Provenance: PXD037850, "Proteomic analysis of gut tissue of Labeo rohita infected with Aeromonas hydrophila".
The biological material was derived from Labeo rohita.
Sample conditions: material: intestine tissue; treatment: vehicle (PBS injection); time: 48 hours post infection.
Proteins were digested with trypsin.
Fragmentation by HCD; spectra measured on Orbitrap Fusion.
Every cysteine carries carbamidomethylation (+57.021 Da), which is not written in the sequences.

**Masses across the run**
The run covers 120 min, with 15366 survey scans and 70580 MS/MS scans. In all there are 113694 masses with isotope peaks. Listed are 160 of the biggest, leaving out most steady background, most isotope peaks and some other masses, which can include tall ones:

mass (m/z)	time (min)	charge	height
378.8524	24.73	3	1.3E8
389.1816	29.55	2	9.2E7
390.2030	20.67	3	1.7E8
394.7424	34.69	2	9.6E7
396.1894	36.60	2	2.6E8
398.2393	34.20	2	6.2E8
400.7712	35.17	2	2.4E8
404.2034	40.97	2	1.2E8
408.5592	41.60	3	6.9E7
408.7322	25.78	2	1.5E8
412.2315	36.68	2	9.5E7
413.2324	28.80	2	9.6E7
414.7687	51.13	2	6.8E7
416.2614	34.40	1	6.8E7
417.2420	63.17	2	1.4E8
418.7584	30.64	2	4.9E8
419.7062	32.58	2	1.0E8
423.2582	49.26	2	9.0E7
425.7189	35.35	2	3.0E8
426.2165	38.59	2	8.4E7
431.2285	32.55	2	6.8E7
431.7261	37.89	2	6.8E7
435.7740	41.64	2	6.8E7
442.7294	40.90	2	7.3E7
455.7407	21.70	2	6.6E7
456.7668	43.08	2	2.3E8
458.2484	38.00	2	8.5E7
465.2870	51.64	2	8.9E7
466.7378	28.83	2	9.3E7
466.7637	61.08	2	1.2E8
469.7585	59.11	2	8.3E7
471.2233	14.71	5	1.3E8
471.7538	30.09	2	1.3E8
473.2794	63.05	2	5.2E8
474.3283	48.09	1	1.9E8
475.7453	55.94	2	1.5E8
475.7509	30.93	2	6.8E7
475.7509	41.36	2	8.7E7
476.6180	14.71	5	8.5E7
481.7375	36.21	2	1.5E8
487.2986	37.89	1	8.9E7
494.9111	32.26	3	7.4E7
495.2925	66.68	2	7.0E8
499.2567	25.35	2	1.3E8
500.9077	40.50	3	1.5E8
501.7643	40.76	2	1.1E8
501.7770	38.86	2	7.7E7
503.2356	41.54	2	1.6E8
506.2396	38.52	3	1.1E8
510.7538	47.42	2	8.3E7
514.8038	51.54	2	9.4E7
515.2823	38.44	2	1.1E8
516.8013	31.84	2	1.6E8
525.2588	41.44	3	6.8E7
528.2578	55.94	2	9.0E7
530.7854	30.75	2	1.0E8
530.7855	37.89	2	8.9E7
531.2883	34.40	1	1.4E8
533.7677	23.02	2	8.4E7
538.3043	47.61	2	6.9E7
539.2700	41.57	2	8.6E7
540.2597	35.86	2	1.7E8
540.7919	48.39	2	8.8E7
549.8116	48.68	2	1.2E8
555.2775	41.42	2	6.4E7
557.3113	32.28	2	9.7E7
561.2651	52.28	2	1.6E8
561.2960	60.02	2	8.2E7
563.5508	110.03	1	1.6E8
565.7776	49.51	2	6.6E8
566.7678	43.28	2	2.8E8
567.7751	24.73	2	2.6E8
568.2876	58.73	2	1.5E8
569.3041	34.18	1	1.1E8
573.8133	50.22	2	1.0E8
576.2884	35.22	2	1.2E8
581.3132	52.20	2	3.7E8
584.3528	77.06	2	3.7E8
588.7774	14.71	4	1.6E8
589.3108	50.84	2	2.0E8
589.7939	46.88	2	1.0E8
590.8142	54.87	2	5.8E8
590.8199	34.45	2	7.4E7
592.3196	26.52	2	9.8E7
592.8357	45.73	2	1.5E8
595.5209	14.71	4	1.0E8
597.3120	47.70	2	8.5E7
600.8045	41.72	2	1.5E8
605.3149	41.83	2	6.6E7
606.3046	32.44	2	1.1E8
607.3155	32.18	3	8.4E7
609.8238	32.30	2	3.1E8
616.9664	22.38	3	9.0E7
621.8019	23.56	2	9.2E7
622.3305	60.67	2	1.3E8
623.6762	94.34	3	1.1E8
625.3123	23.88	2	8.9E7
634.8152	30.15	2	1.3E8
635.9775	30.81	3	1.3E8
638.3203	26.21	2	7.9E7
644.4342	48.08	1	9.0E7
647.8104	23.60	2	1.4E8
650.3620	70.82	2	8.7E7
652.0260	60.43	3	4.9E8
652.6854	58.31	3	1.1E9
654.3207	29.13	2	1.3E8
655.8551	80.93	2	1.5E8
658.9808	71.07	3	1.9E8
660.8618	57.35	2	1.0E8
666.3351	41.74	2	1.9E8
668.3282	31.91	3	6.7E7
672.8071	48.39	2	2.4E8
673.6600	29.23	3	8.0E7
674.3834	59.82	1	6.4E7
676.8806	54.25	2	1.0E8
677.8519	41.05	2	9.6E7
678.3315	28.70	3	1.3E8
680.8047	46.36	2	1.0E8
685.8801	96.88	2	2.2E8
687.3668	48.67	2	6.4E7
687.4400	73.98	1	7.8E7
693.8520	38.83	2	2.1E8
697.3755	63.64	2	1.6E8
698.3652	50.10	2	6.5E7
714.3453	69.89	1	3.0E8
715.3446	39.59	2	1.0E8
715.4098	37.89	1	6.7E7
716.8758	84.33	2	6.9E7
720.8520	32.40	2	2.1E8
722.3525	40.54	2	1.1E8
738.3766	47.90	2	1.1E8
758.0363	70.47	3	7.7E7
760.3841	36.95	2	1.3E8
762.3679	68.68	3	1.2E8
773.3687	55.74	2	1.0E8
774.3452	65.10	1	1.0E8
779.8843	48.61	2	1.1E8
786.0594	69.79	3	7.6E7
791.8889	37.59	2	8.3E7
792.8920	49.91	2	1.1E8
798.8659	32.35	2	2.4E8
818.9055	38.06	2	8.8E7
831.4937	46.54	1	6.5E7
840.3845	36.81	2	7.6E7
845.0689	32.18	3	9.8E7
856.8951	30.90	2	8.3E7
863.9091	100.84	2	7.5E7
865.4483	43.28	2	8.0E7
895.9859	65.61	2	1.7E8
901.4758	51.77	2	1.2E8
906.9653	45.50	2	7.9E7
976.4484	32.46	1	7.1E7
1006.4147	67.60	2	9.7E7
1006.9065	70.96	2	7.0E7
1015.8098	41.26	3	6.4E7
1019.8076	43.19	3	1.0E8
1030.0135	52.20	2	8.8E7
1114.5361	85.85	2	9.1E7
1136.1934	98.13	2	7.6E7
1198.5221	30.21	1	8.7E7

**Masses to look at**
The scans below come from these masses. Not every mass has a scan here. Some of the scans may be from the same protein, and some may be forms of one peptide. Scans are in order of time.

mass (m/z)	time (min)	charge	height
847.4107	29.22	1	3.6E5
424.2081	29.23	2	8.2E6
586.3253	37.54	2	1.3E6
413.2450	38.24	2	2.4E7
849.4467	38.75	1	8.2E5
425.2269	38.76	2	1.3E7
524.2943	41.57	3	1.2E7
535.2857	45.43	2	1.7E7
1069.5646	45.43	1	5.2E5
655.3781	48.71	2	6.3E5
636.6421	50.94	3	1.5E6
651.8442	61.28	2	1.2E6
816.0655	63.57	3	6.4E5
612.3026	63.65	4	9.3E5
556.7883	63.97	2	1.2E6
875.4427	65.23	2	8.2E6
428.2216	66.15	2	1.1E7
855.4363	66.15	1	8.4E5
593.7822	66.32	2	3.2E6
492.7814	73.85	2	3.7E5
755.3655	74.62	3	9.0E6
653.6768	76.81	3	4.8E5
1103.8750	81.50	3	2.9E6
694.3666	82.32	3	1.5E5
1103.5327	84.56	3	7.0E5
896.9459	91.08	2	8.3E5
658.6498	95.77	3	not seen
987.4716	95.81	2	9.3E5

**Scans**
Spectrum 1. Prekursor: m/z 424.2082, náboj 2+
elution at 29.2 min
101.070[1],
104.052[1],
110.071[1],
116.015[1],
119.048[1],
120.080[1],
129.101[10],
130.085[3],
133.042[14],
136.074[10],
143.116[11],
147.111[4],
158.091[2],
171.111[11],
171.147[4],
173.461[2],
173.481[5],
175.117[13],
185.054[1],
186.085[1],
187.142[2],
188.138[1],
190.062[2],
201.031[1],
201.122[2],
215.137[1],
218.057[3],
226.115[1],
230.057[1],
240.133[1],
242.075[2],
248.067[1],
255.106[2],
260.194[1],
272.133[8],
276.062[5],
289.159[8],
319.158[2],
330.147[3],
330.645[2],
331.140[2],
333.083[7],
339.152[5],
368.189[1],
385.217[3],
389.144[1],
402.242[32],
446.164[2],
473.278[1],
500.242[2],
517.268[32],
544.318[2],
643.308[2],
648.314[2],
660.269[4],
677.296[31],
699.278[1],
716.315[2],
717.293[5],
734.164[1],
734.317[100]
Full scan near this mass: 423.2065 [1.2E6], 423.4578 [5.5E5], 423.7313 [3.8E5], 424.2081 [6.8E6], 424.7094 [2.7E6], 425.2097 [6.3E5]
What each peak is: 175.12 y1; 289.16 y2; 402.24 y3; 517.27 y4; 677.30 y5; 339.15 y5(2+); 734.32 y6; 171.11 b2; 331.14 b3; 446.16 b4; 158.09 y1-NH3; 272.13 y2-NH3; 385.22 y3-NH3; 500.24 y4-NH3; 660.27 y5-NH3; 330.15 y5-H2O(2+); 717.29 y6-NH3; 143.12 a2; 190.06 internal-GC-CO; 218.06 internal-GC; 248.07 internal-CD-CO; 276.06 internal-CD; 333.08 internal-GCD; 389.14 internal-CDL; 133.04 immonium C(cam)
First choice: LGCDLNR
Match probability: 0.99
Source protein: MABP domain-containing protein (ROHU_029279, A0A498M030)

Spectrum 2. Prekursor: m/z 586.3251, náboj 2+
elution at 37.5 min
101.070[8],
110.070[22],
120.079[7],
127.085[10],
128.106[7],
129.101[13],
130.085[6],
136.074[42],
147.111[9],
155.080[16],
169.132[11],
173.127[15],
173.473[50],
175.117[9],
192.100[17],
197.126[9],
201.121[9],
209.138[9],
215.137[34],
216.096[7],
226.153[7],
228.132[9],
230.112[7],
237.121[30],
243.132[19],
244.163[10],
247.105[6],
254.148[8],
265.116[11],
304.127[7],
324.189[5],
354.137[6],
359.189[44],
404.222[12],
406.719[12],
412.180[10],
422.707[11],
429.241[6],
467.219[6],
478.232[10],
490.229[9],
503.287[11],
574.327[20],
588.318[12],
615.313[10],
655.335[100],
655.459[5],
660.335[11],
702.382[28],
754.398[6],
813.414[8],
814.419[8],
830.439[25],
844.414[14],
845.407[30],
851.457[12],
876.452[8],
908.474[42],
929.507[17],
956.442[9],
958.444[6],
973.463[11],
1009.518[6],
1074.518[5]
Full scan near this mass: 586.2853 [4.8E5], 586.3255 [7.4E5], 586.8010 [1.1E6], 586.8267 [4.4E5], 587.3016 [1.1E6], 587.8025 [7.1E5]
What each peak is: 175.12 y1; 404.22 y3; 503.29 y4; 574.33 y5; 702.38 y6; 830.44 y7; 929.51 y8; 243.13 b2; 813.41 y7-NH3; 406.72 y7-H2O(2+); 324.19 b3-H2O; 215.14 a2; 101.07 immonium Q; 814.42 y7-NH3 isotope
First choice: EIVQQAVQTR
Match probability: 0.99
Source protein: UPF0160 mitochondrial (ROHU_016561, A0A498NJE4)
Apparently also in the isolation window: YTGPVPENAPK, charge 2, m/z 586.80; its peaks: 147.11 y1; 244.16 y2; 265.12 b2; 429.24 y4; 655.34 y6; 754.40 y7; 851.46 y8; 908.47 y9; 1009.52 y10

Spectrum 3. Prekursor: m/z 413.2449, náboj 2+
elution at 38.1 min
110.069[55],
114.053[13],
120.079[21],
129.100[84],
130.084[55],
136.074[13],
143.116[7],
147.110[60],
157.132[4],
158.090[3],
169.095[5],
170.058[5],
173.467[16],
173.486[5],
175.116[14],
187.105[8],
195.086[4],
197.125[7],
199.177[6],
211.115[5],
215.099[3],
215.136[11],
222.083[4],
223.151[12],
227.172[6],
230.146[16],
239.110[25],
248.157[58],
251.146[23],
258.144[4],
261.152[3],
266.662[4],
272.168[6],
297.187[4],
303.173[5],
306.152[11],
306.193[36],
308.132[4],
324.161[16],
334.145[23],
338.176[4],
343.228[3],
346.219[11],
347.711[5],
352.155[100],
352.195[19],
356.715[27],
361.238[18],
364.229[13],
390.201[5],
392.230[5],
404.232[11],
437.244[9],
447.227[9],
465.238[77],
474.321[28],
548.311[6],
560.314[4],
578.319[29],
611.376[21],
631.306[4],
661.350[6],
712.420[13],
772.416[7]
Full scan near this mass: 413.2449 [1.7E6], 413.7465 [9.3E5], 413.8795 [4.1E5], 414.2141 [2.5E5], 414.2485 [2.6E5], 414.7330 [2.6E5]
What each peak is: 147.11 y1; 248.16 y2; 361.24 y3; 474.32 y4; 611.38 y5; 306.19 y5(2+); 712.42 y6; 356.72 y6(2+); 114.05 b1; 215.10 b2; 352.16 b3; 465.24 b4; 578.32 b5; 129.10 y1-H2O; 130.08 y1-NH3; 230.15 y2-H2O; 343.23 y3-H2O; 297.19 y5-H2O(2+); 347.71 y6-H2O(2+); 334.15 b3-H2O; 447.23 b4-H2O; 560.31 b5-H2O; 661.35 b6-H2O; 187.11 a2; 324.16 a3; 437.24 a4; 404.23 parent-H2O(2+); 197.13 internal-IT-H2O; 199.18 internal-LI-CO; 211.12 internal-TH-CO; 215.14 internal-IT; 223.15 internal-HL-CO; 227.17 internal-LI; 239.11 internal-TH; 251.15 internal-HL; 364.23 internal-HLI; 110.07 immonium H
First choice: (+42.01)-ATHLITK
Match probability: 0.99
Source protein: MABP domain-containing protein (ROHU_029279, A0A498M030)

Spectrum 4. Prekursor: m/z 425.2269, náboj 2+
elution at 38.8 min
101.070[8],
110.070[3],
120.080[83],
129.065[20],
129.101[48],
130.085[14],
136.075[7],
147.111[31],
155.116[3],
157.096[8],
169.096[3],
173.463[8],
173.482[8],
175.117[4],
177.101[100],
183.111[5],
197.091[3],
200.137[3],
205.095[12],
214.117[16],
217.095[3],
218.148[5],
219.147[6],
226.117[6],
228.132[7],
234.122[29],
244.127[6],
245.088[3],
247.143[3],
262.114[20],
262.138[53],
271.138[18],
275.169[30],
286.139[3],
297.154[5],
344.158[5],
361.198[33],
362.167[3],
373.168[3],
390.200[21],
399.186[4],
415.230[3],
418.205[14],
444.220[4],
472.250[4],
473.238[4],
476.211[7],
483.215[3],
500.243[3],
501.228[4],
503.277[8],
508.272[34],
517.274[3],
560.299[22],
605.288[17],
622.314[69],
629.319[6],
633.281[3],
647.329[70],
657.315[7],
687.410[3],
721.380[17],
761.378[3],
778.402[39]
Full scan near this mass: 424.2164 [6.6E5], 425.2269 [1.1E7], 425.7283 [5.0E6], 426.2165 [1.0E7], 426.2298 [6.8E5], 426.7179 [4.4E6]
What each peak is: 147.11 y1; 262.14 y2; 508.27 y4; 622.31 y5; 721.38 y6; 361.20 y6(2+); 778.40 y7; 129.07 b2; 228.13 b3; 129.10 y1-H2O; 130.09 y1-NH3; 244.13 y2-H2O; 605.29 y5-NH3; 761.38 y7-NH3; 101.07 a2; 200.14 a3; 157.10 internal-GV; 214.12 internal-VN; 219.15 internal-FV-CO; 234.12 internal-NF-CO; 247.14 internal-FV; 262.11 internal-NF; 271.14 internal-GVN; 362.17 internal-FVD; 418.21 internal-GVNF; 476.21 internal-NFVD; 120.08 immonium F
First choice: AGVNFVDK
Match probability: 0.99
Source protein: MABP domain-containing protein (ROHU_029279, A0A498M030)
Apparently also in the isolation window: GFSGLDGAK, charge 2, m/z 426.22; its peaks: 205.10 b2; 218.15 y2; 275.17 y3; 503.28 y5; 560.30 y6; 647.33 y7

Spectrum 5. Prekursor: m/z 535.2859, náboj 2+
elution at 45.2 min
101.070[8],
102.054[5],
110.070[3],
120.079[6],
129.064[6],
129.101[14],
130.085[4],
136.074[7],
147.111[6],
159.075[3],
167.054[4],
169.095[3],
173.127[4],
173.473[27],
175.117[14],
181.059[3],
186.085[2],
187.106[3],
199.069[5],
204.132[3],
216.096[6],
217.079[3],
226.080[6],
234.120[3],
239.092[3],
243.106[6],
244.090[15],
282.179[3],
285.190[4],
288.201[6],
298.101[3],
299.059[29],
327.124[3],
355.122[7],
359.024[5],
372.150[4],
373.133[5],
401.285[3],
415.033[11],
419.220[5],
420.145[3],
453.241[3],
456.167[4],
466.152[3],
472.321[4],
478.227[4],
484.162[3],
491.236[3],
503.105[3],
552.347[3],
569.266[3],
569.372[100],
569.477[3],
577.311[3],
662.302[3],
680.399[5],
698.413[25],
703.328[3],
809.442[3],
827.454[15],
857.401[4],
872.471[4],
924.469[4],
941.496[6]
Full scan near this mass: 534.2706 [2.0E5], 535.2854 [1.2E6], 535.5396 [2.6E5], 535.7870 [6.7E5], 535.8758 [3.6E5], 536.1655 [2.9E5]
What each peak is: 175.12 y1; 288.20 y2; 401.29 y3; 472.32 y4; 569.37 y5; 285.19 y5(2+); 698.41 y6; 827.45 y7; 941.50 y8; 129.06 b2; 243.11 b3; 372.15 b4; 552.35 y5-NH3; 680.40 y6-H2O; 809.44 y7-H2O; 924.47 y8-NH3; 226.08 b3-NH3; 355.12 b4-NH3; 484.16 b5-NH3; 101.07 a2; 169.10 internal-PA; 186.09 internal-AN; 216.10 internal-NE-CO; 244.09 internal-NE; 282.18 internal-PAL; 373.13 internal-NEE; 102.05 immonium E
First choice: GANEEPALLR
Match probability: 0.99
Source protein: MABP domain-containing protein (ROHU_029279, A0A498M030)

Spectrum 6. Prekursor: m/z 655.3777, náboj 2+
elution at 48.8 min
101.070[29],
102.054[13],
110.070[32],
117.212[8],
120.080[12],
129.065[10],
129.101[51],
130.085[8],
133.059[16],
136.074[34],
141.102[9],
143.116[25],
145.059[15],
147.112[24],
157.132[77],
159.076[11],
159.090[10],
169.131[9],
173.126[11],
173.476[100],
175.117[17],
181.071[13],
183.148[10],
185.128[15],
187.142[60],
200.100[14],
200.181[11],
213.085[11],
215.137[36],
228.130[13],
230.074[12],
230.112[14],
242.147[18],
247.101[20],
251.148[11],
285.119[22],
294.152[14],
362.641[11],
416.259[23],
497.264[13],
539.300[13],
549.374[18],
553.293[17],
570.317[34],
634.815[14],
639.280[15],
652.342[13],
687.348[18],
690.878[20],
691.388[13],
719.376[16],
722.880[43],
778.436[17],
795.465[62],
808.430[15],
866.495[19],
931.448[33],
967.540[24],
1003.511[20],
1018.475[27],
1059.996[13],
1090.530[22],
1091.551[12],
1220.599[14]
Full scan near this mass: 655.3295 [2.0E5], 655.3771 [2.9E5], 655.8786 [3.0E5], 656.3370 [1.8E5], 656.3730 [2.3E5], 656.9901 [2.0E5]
What each peak is: 133.06 y1; 247.10 y2; 570.32 y5; 795.47 y7; 866.50 y8; 967.54 y9; 215.14 b2; 230.07 y2-NH3; 553.29 y5-NH3; 778.44 y7-NH3; 539.30 y10-H2O(2+); 497.26 b5-H2O; 187.14 a2; 549.37 internal-PKPLL; 101.07 immonium Q
First choice: TLQTAPKPLLNN
Match probability: 0.99
Source protein: UPF0160 mitochondrial (ROHU_016561, A0A498NJE4)

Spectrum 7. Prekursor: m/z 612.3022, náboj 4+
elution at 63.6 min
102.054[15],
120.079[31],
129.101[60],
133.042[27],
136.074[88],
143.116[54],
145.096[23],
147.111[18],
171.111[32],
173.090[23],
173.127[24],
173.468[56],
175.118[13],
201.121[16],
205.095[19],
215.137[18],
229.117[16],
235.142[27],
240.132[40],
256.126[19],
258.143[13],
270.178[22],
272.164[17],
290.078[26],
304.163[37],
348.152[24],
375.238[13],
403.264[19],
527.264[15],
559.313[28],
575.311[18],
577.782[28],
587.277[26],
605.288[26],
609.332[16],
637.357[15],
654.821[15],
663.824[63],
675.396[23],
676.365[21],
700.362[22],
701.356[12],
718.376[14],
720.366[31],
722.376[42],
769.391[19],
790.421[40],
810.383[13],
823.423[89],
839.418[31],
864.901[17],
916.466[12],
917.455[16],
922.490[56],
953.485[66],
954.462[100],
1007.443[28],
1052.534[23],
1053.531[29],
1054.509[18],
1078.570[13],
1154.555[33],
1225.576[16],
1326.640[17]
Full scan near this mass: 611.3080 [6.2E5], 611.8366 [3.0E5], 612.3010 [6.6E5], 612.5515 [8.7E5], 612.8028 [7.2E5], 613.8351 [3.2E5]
What each peak is: 147.11 y1; 403.26 y3; 575.31 y5; 839.42 y7; 527.26 y9(2+); 1154.56 y10; 577.78 y10(2+); 1326.64 y12; 663.82 y12(2+); 720.37 y13(2+); 864.90 y15(2+); 258.14 b2; 605.29 b5; 718.38 b6; 1007.44 b8; 129.10 y1-H2O; 654.82 y12-H2O(2+); 240.13 b2-H2O; 587.28 b5-H2O; 700.36 b6-H2O; 102.05 a1; 145.10 internal-TA-CO; 173.09 internal-TA; 173.13 internal-TV-CO; 201.12 internal-TV; 215.14 internal-IT; 290.08 internal-CE; 348.15 internal-PSY; 133.04 immonium C(cam); 136.07 immonium Y
First choice: EKPSYICEITATVDYTGDKQK
Match probability: 0.99
Source protein: MABP domain-containing protein (ROHU_029279, A0A498M030)

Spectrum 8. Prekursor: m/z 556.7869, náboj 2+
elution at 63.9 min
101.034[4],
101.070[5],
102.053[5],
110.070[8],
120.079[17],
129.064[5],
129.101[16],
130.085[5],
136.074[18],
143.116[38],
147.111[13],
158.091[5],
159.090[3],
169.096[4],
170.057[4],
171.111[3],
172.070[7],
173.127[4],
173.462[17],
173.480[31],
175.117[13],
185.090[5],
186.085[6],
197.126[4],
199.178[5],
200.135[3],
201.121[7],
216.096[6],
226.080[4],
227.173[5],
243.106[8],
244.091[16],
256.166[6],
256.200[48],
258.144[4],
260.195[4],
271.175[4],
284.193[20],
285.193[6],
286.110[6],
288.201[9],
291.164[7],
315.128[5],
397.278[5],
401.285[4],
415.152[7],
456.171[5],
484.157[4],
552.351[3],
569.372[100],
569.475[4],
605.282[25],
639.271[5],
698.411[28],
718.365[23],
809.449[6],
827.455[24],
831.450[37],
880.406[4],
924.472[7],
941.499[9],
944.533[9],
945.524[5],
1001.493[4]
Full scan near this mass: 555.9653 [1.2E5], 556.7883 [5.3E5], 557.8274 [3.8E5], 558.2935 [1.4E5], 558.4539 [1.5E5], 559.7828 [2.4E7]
Compared with scan 5, the neutral mass is about 43.00 Da heavier. Shared peaks include that scan's y1, y2, y3, y5, y5(2+), y6, y7 and y8. Moved by the same mass: that scan's b2 to 172.07, b3 to 286.11, b4 to 415.15.
What each peak is: 175.12 y1; 288.20 y2; 401.29 y3; 569.37 y5; 285.19 y5(2+); 698.41 y6; 827.46 y7; 941.50 y8; 101.03 b1; 172.07 b2; 286.11 b3; 415.15 b4; 158.09 y1-NH3; 271.18 y2-NH3; 552.35 y5-NH3; 809.45 y7-H2O; 924.47 y8-NH3; 315.13 internal-ANE; 102.05 immonium E
First choice: (+43.01)-GANEEPALLR
Match probability: 0.90
Source protein: MABP domain-containing protein (ROHU_029279, A0A498M030)

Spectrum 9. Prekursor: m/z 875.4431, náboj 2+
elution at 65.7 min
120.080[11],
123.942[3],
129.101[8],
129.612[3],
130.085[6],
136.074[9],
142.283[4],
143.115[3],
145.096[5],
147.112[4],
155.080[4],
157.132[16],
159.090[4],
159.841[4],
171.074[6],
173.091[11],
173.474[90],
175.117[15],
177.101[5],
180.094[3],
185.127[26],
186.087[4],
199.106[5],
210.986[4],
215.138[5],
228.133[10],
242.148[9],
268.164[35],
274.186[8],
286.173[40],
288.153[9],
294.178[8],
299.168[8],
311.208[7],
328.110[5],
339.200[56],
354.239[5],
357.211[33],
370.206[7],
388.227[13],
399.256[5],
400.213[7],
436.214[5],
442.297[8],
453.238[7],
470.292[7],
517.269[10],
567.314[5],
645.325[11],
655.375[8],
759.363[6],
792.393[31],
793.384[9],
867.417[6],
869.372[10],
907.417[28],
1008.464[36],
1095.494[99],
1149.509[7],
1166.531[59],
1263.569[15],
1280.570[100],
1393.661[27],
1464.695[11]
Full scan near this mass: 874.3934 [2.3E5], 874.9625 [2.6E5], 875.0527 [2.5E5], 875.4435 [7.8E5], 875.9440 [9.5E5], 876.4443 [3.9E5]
What each peak is: 175.12 y1; 274.19 y2; 388.23 y3; 517.27 y4; 645.33 y5; 792.39 y6; 907.42 y7; 1008.46 y8; 1095.49 y9; 1166.53 y10; 1280.57 y11; 1393.66 y12; 1464.70 y13; 185.13 b2; 286.17 b3; 357.21 b4; 470.29 b5; 655.38 b7; 1149.51 y10-NH3; 268.16 b3-H2O; 339.20 b4-H2O; 567.31 b6-NH3; 157.13 a2; 442.30 a5; 145.10 internal-TA-CO; 155.08 internal-TA-H2O; 173.09 internal-TA; 186.09 internal-NA; 215.14 internal-LT; 228.13 internal-LN; 299.17 internal-ALN; 370.21 internal-ALNA; 399.26 internal-LTAL; 400.21 internal-TALN; 120.08 immonium F
First choice: ALTALNASTDFQENVR
Match probability: 0.99
Source protein: MABP domain-containing protein (ROHU_029279, A0A498M030)

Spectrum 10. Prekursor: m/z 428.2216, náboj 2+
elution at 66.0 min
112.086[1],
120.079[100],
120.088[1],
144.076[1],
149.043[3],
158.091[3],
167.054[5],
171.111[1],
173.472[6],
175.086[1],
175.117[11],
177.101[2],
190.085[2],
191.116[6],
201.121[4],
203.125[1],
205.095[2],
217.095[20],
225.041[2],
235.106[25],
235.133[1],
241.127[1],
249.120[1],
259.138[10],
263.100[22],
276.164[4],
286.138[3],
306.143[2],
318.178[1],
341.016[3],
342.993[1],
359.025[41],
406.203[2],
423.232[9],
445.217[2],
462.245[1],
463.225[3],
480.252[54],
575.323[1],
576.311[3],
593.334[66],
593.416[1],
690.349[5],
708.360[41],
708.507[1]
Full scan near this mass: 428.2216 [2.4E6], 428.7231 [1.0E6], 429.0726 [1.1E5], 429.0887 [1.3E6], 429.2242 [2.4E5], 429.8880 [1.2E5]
What each peak is: 175.12 y1; 276.16 y2; 423.23 y3; 480.25 y4; 593.33 y5; 708.36 y6; 263.10 b2; 158.09 y1-NH3; 259.14 y2-NH3; 406.20 y3-NH3; 462.25 y4-H2O; 463.23 y4-NH3; 575.32 y5-H2O; 576.31 y5-NH3; 690.35 y6-H2O; 235.11 a2; 171.11 internal-LG; 177.10 internal-GF-CO; 205.10 internal-GF; 249.12 internal-FT; 286.14 internal-DLG; 306.14 internal-GFT; 318.18 internal-LGF; 112.09 immonium R-NH3; 120.08 immonium F
First choice: FDLGFTR
Match probability: 0.99
Source protein: MABP domain-containing protein (ROHU_029279, A0A498M030)

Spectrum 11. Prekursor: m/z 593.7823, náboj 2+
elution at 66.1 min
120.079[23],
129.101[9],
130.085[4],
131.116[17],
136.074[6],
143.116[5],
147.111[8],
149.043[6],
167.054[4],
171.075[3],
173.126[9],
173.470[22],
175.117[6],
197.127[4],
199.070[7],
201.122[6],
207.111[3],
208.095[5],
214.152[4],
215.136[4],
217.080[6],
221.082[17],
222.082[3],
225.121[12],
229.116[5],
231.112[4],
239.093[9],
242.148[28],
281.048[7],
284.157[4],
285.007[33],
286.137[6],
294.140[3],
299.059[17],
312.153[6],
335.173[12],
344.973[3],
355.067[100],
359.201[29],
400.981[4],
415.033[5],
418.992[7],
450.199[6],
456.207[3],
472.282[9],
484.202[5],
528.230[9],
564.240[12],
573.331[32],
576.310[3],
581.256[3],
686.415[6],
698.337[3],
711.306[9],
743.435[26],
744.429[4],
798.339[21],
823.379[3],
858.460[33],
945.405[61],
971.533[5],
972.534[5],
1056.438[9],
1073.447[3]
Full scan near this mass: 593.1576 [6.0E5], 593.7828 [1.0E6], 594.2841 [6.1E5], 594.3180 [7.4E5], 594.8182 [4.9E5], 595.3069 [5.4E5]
What each peak is: 147.11 y1; 335.17 y3; 450.20 y4; 564.24 y5; 711.31 y6; 798.34 y7; 945.41 y8; 242.15 b2; 129.10 y1-H2O; 130.09 y1-NH3; 1056.44 y9-NH3; 528.23 y9-H2O(2+); 225.12 b2-NH3; 214.15 a2; 120.08 immonium F
First choice: IQFSFNDGMK
Match probability: 0.99
Source protein: MABP domain-containing protein (ROHU_029279, A0A498M030)

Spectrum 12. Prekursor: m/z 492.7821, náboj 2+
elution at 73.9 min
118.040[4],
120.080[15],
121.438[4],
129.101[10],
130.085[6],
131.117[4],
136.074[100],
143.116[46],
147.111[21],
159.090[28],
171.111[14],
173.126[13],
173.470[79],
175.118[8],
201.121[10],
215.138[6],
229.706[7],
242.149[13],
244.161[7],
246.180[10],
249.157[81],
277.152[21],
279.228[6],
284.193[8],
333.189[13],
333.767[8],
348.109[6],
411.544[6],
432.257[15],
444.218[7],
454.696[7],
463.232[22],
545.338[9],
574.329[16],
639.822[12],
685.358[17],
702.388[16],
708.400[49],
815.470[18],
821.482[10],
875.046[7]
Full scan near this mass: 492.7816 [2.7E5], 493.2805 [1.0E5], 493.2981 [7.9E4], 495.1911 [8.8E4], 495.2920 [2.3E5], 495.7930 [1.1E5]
What each peak is: 147.11 y1; 246.18 y2; 432.26 y3; 545.34 y4; 708.40 y5; 821.48 y6; 277.15 b2; 129.10 y1-H2O; 130.09 y1-NH3; 249.16 a2; 463.23 internal-YLW; 136.07 immonium Y; 159.09 immonium W
First choice: YIYLWVK
Match probability: 0.99
Source protein: MABP domain-containing protein (ROHU_029279, A0A498M030)

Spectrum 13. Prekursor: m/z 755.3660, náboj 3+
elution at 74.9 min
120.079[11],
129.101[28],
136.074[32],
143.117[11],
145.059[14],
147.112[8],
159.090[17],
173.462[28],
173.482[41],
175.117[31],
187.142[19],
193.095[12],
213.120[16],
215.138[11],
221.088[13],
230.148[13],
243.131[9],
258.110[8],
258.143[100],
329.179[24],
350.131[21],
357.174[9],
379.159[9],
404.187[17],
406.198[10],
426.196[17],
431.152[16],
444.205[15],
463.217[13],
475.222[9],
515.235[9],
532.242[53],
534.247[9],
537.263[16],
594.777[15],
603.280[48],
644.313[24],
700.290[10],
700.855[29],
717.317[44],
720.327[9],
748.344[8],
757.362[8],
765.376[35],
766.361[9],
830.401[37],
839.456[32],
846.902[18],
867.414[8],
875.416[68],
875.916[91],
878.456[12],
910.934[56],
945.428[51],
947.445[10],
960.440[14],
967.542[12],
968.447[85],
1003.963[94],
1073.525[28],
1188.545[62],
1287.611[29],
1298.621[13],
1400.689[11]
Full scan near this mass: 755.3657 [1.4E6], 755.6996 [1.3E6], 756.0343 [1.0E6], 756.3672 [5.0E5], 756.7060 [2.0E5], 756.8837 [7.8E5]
What each peak is: 175.12 y1; 404.19 y4; 475.22 y5; 532.24 y6; 603.28 y7; 717.32 y8; 830.40 y9; 945.43 y10; 1073.53 y11; 537.26 y11(2+); 1188.55 y12; 594.78 y12(2+); 1287.61 y13; 644.31 y13(2+); 1400.69 y14; 700.86 y14(2+); 765.38 y15(2+); 846.90 y16(2+); 875.42 y17(2+); 910.93 y18(2+); 968.45 y19(2+); 1003.96 y20(2+); 145.06 b2; 258.14 b3; 329.18 b4; 444.21 b5; 515.24 b6; 258.11 y6-NH3(2+); 700.29 y8-NH3; 426.20 b5-H2O; 230.15 a3; 193.10 internal-GY-CO; 215.14 internal-EL-CO; 221.09 internal-GY; 243.13 internal-EL; 350.13 internal-GYE; 357.17 internal-GLAD; 463.22 internal-GYEL; 136.07 immonium Y; 875.92 y17(2+) isotope
First choice: SGLADAGYELVDKDLNAGAGGDR
Match probability: 0.99
Source protein: MABP domain-containing protein (ROHU_029279, A0A498M030)

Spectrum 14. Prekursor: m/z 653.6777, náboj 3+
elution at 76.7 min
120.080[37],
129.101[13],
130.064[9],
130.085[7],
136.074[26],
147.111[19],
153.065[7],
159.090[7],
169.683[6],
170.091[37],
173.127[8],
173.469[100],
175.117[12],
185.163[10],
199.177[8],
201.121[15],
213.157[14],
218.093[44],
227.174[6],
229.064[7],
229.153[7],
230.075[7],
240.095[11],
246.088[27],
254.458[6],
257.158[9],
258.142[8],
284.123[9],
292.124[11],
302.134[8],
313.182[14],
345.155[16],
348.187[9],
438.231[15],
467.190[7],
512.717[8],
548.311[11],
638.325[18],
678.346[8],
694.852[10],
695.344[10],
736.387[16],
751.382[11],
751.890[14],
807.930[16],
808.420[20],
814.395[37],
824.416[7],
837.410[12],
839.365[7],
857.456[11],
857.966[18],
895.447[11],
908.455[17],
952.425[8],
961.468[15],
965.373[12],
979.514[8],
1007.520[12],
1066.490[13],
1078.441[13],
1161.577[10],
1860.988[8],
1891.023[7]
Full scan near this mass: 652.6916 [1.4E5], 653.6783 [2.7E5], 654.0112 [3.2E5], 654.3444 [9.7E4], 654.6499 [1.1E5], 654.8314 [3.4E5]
What each peak is: 147.11 y1; 438.23 y3; 824.42 y6; 895.45 y7; 1161.58 y9; 694.85 y11(2+); 751.38 y12(2+); 807.93 y13(2+); 857.46 y14(2+); 246.09 b2; 345.16 b3; 129.10 y1-H2O; 130.09 y1-NH3; 257.16 y2-H2O; 258.14 y2-NH3; 229.06 b2-NH3; 218.09 a2; 136.07 immonium Y; 159.09 immonium W; 751.89 y12(2+) isotope
First choice: NMVLLINHEAWTVYQK
Match probability: 0.99
Source protein: MABP domain-containing protein (ROHU_029279, A0A498M030)

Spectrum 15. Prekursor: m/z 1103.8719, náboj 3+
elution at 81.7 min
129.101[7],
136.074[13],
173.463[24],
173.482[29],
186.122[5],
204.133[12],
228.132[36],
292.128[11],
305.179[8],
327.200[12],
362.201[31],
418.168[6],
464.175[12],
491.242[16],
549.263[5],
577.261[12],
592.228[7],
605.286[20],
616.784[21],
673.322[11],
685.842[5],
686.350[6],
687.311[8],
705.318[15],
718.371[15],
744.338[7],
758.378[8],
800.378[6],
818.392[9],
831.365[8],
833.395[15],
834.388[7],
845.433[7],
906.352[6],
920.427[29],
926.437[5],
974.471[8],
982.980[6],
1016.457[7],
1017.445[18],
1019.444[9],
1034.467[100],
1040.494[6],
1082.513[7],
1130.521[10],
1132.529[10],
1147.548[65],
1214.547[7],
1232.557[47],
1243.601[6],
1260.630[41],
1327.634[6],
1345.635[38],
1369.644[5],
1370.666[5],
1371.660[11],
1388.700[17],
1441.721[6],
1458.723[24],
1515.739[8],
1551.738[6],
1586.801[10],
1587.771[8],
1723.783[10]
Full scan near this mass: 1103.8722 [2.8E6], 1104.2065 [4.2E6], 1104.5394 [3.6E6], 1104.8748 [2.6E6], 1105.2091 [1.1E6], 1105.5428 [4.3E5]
What each peak is: 204.13 y2; 305.18 y3; 362.20 y4; 491.24 y5; 605.29 y6; 718.37 y7; 833.40 y8; 920.43 y9; 1034.47 y10; 1147.55 y11; 1260.63 y12; 1388.70 y13; 1551.74 y14; 1723.78 y16; 926.44 y18(2+); 982.98 y19(2+); 228.13 b2; 327.20 b3; 845.43 b8; 974.47 b9; 1232.56 b11; 616.78 b11(2+); 1345.64 b12; 673.32 b12(2+); 1458.72 b13; 1515.74 b14; 758.38 b14(2+); 129.10 y1-H2O; 186.12 y2-H2O; 1016.46 y10-H2O; 1017.45 y10-NH3; 1130.52 y11-NH3; 1243.60 y12-NH3; 1370.67 y13-H2O; 1371.66 y13-NH3; 685.84 y13-H2O(2+); 1214.55 b11-H2O; 1327.63 b12-H2O; 292.13 internal-YQ; 464.18 internal-N(+0.98)GYQ; 136.07 immonium Y; 686.35 y13-H2O(2+) isotope
First choice: LNVSTSKDEEEILGAN(+0.98)GYQLINSDLNEGTGK
Match probability: 0.95
Source protein: MABP domain-containing protein (ROHU_029279, A0A498M030)

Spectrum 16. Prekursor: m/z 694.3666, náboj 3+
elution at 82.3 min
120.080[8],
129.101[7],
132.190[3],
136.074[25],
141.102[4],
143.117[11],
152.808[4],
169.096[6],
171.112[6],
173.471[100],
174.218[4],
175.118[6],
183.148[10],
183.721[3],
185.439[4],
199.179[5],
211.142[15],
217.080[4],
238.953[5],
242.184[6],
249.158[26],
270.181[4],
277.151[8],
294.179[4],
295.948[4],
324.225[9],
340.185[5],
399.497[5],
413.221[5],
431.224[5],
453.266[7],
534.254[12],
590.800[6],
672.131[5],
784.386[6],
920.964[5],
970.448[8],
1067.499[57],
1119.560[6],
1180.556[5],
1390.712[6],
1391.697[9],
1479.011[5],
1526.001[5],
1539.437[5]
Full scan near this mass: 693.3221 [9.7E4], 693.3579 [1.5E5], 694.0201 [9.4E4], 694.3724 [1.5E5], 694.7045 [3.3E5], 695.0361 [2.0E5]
What each peak is: 175.12 y1; 413.22 y3; 784.39 y6; 970.45 y8; 1067.50 y9; 534.25 y9(2+); 590.80 y10(2+); 1390.71 y12; 277.15 b2; 431.22 b4-H2O; 249.16 a2; 324.23 internal-PLL; 340.19 internal-LEP; 453.27 internal-LEPL; 136.07 immonium Y
First choice: YLTALEPLLPADELEHTR
Match probability: 0.90
Source protein: Carnitine O-acetyltransferase (H4Q32_031105, A0ABQ8L2A5)

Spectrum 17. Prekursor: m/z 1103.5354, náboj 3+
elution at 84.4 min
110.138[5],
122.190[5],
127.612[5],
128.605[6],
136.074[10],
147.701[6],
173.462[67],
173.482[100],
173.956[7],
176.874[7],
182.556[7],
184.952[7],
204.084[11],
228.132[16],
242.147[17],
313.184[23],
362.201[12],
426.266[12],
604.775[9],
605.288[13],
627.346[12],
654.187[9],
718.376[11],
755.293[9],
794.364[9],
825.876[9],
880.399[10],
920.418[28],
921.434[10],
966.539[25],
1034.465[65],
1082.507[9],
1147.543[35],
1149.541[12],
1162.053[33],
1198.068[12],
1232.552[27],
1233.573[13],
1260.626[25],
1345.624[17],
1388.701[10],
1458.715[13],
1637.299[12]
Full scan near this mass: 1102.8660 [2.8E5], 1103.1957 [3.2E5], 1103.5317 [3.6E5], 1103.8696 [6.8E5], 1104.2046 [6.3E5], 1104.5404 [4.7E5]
Relative to scan 15, the neutral mass is about 1.01 Da lighter. The peaks in common include that scan's y4, y6, y7, y9, y10, y11, y12 and y13.
What each peak is: 362.20 y4; 605.29 y6; 718.38 y7; 920.42 y9; 1034.47 y10; 1147.54 y11; 1260.63 y12; 1388.70 y13; 228.13 b2; 1232.55 b11; 1345.62 b12; 1458.72 b13; 242.15 internal-LGA; 136.07 immonium Y
First choice: LNVSTSKDEEEILGANGYQLINSDLNEGTGK
Match probability: 0.90
Source protein: MABP domain-containing protein (ROHU_029279, A0A498M030)

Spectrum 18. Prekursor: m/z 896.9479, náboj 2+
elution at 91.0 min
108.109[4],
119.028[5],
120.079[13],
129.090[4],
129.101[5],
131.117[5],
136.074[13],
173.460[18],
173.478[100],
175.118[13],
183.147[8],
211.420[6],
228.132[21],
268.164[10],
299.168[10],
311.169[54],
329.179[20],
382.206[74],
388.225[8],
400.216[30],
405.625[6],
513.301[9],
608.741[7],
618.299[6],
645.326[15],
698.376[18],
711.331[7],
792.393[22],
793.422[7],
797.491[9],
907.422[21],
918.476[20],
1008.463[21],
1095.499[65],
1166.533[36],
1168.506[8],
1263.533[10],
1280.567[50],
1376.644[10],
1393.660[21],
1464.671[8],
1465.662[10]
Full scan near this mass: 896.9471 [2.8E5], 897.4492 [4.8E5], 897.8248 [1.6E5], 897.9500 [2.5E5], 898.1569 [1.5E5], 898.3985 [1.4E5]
Compared with scan 9, the neutral mass is about 43.01 Da heavier. Recurring here: that scan's y5, y6, y7, y8, y9, y10, y11 and y12. Shifted by that mass: scan 9's b2 to 228.13, b3 to 329.18, b4 to 400.22, b5 to 513.30, b7 to 698.38.
What each peak is: 175.12 y1; 388.23 y3; 645.33 y5; 792.39 y6; 907.42 y7; 1008.46 y8; 1095.50 y9; 1166.53 y10; 1280.57 y11; 1393.66 y12; 228.13 b2; 329.18 b3; 400.22 b4; 513.30 b5; 698.38 b7; 1376.64 y12-NH3; 311.17 b3-H2O; 382.21 b4-H2O; 299.17 internal-ALN; 120.08 immonium F
First choice: (+43.01)-ALTALNASTDFQENVR
Match probability: 0.85
Also possible: anything else (0.15)
Source protein: MABP domain-containing protein (ROHU_029279, A0A498M030)

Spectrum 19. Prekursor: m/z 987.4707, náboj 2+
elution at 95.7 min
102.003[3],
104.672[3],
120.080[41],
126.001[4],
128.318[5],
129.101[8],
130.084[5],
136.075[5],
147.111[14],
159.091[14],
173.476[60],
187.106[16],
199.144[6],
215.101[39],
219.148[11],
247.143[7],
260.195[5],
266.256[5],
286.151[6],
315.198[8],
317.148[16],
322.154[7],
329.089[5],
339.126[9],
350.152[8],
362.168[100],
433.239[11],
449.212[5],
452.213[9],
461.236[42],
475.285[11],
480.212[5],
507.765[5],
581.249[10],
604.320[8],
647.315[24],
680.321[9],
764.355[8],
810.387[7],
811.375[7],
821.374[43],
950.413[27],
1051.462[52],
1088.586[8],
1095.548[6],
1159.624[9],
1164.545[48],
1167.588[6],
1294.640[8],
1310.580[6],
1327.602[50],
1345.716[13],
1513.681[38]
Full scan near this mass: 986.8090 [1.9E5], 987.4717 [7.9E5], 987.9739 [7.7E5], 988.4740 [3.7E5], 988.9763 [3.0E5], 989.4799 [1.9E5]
What each peak is: 147.11 y1; 260.20 y2; 475.29 y4; 604.32 y5; 764.36 y6; 821.37 y7; 950.41 y8; 1051.46 y9; 1164.55 y10; 1327.60 y11; 1513.68 y12; 215.10 b2; 362.17 b3; 461.24 b4; 647.32 b5; 810.39 b6; 129.10 y1-H2O; 130.08 y1-NH3; 1310.58 y11-NH3; 187.11 a2; 433.24 a4; 219.15 internal-VF-CO; 247.14 internal-VF; 286.15 internal-VW; 449.21 internal-VWY; 120.08 immonium F; 136.08 immonium Y; 159.09 immonium W
First choice: DVFVWYLTEGCESQIK
Match probability: 0.99
Source protein: MABP domain-containing protein (ROHU_029279, A0A498M030)

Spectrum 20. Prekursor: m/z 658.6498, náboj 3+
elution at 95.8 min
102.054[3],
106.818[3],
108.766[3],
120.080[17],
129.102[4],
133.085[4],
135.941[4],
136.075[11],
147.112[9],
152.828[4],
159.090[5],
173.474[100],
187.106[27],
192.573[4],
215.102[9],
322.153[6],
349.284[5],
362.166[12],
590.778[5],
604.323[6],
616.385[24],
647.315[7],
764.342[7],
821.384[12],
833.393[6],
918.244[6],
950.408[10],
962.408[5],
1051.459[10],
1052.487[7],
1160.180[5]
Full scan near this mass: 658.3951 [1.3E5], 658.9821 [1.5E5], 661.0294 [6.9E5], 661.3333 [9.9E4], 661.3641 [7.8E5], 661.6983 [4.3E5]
Same neutral mass as scan 19, at another charge and at about the same time. Shared peaks include scan 19's b3, b5, y1, y5, y6, y7, y8 and y9.
What each peak is: 147.11 y1; 604.32 y5; 764.34 y6; 821.38 y7; 950.41 y8; 1051.46 y9; 215.10 b2; 362.17 b3; 647.32 b5; 129.10 y1-H2O; 187.11 a2; 102.05 immonium E; 120.08 immonium F; 136.08 immonium Y; 159.09 immonium W
First choice: DVFVWYLTEGCESQIK
Match probability: 0.99
Source protein: MABP domain-containing protein (ROHU_029279, A0A498M030)

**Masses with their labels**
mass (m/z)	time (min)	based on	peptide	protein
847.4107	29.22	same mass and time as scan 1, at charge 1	LGCDLNR	MABP domain-containing protein (A0A498M030)
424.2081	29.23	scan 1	LGCDLNR	MABP domain-containing protein (A0A498M030)
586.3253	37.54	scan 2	EIVQQAVQTR	UPF0160 mitochondrial (A0A498NJE4)
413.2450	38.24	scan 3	(+42.01)-ATHLITK	MABP domain-containing protein (A0A498M030)
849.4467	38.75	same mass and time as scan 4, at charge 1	AGVNFVDK	MABP domain-containing protein (A0A498M030)
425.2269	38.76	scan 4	AGVNFVDK	MABP domain-containing protein (A0A498M030)
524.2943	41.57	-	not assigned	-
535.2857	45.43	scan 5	GANEEPALLR	MABP domain-containing protein (A0A498M030)
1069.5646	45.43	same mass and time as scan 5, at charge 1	GANEEPALLR	MABP domain-containing protein (A0A498M030)
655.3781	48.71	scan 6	TLQTAPKPLLNN	UPF0160 mitochondrial (A0A498NJE4)
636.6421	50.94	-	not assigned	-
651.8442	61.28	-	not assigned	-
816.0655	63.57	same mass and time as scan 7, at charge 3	EKPSYICEITATVDYTGDKQK	MABP domain-containing protein (A0A498M030)
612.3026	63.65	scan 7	EKPSYICEITATVDYTGDKQK	MABP domain-containing protein (A0A498M030)
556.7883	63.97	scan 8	(+43.01)-GANEEPALLR	MABP domain-containing protein (A0A498M030)
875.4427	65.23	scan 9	ALTALNASTDFQENVR	MABP domain-containing protein (A0A498M030)
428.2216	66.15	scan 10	FDLGFTR	MABP domain-containing protein (A0A498M030)
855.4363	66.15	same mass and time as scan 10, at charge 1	FDLGFTR	MABP domain-containing protein (A0A498M030)
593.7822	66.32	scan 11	IQFSFNDGMK	MABP domain-containing protein (A0A498M030)
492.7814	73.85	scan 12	YIYLWVK	MABP domain-containing protein (A0A498M030)
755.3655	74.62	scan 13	SGLADAGYELVDKDLNAGAGGDR	MABP domain-containing protein (A0A498M030)
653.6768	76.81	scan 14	NMVLLINHEAWTVYQK	MABP domain-containing protein (A0A498M030)
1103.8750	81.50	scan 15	LNVSTSKDEEEILGAN(+0.98)GYQLINSDLNEGTGK	MABP domain-containing protein (A0A498M030)
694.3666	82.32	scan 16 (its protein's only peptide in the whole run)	YLTALEPLLPADELEHTR	Carnitine O-acetyltransferase (A0ABQ8L2A5) (rests on one peptide)
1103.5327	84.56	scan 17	LNVSTSKDEEEILGANGYQLINSDLNEGTGK	MABP domain-containing protein (A0A498M030)
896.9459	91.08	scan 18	(+43.01)-ALTALNASTDFQENVR	MABP domain-containing protein (A0A498M030)
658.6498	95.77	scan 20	DVFVWYLTEGCESQIK	MABP domain-containing protein (A0A498M030)
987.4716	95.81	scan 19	DVFVWYLTEGCESQIK	MABP domain-containing protein (A0A498M030)

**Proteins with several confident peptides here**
- Scans 1, 3, 4, 5, 7, 8, 9, 10, 11, 12, 13, 14, 15, 17, 18, 19 and 20: 13 peptides of MABP domain-containing protein (ROHU_029279, A0A498M030). These scans cover residues 2-39, 58-90, 114-123, 129-135, 141-147, 149-176, 203-218 and 239-278 of its 294 residues.
- Scans 2 and 6: 2 peptides of UPF0160 mitochondrial (ROHU_016561, A0A498NJE4). These scans cover residues 298-307 and 419-430 of its 430 residues.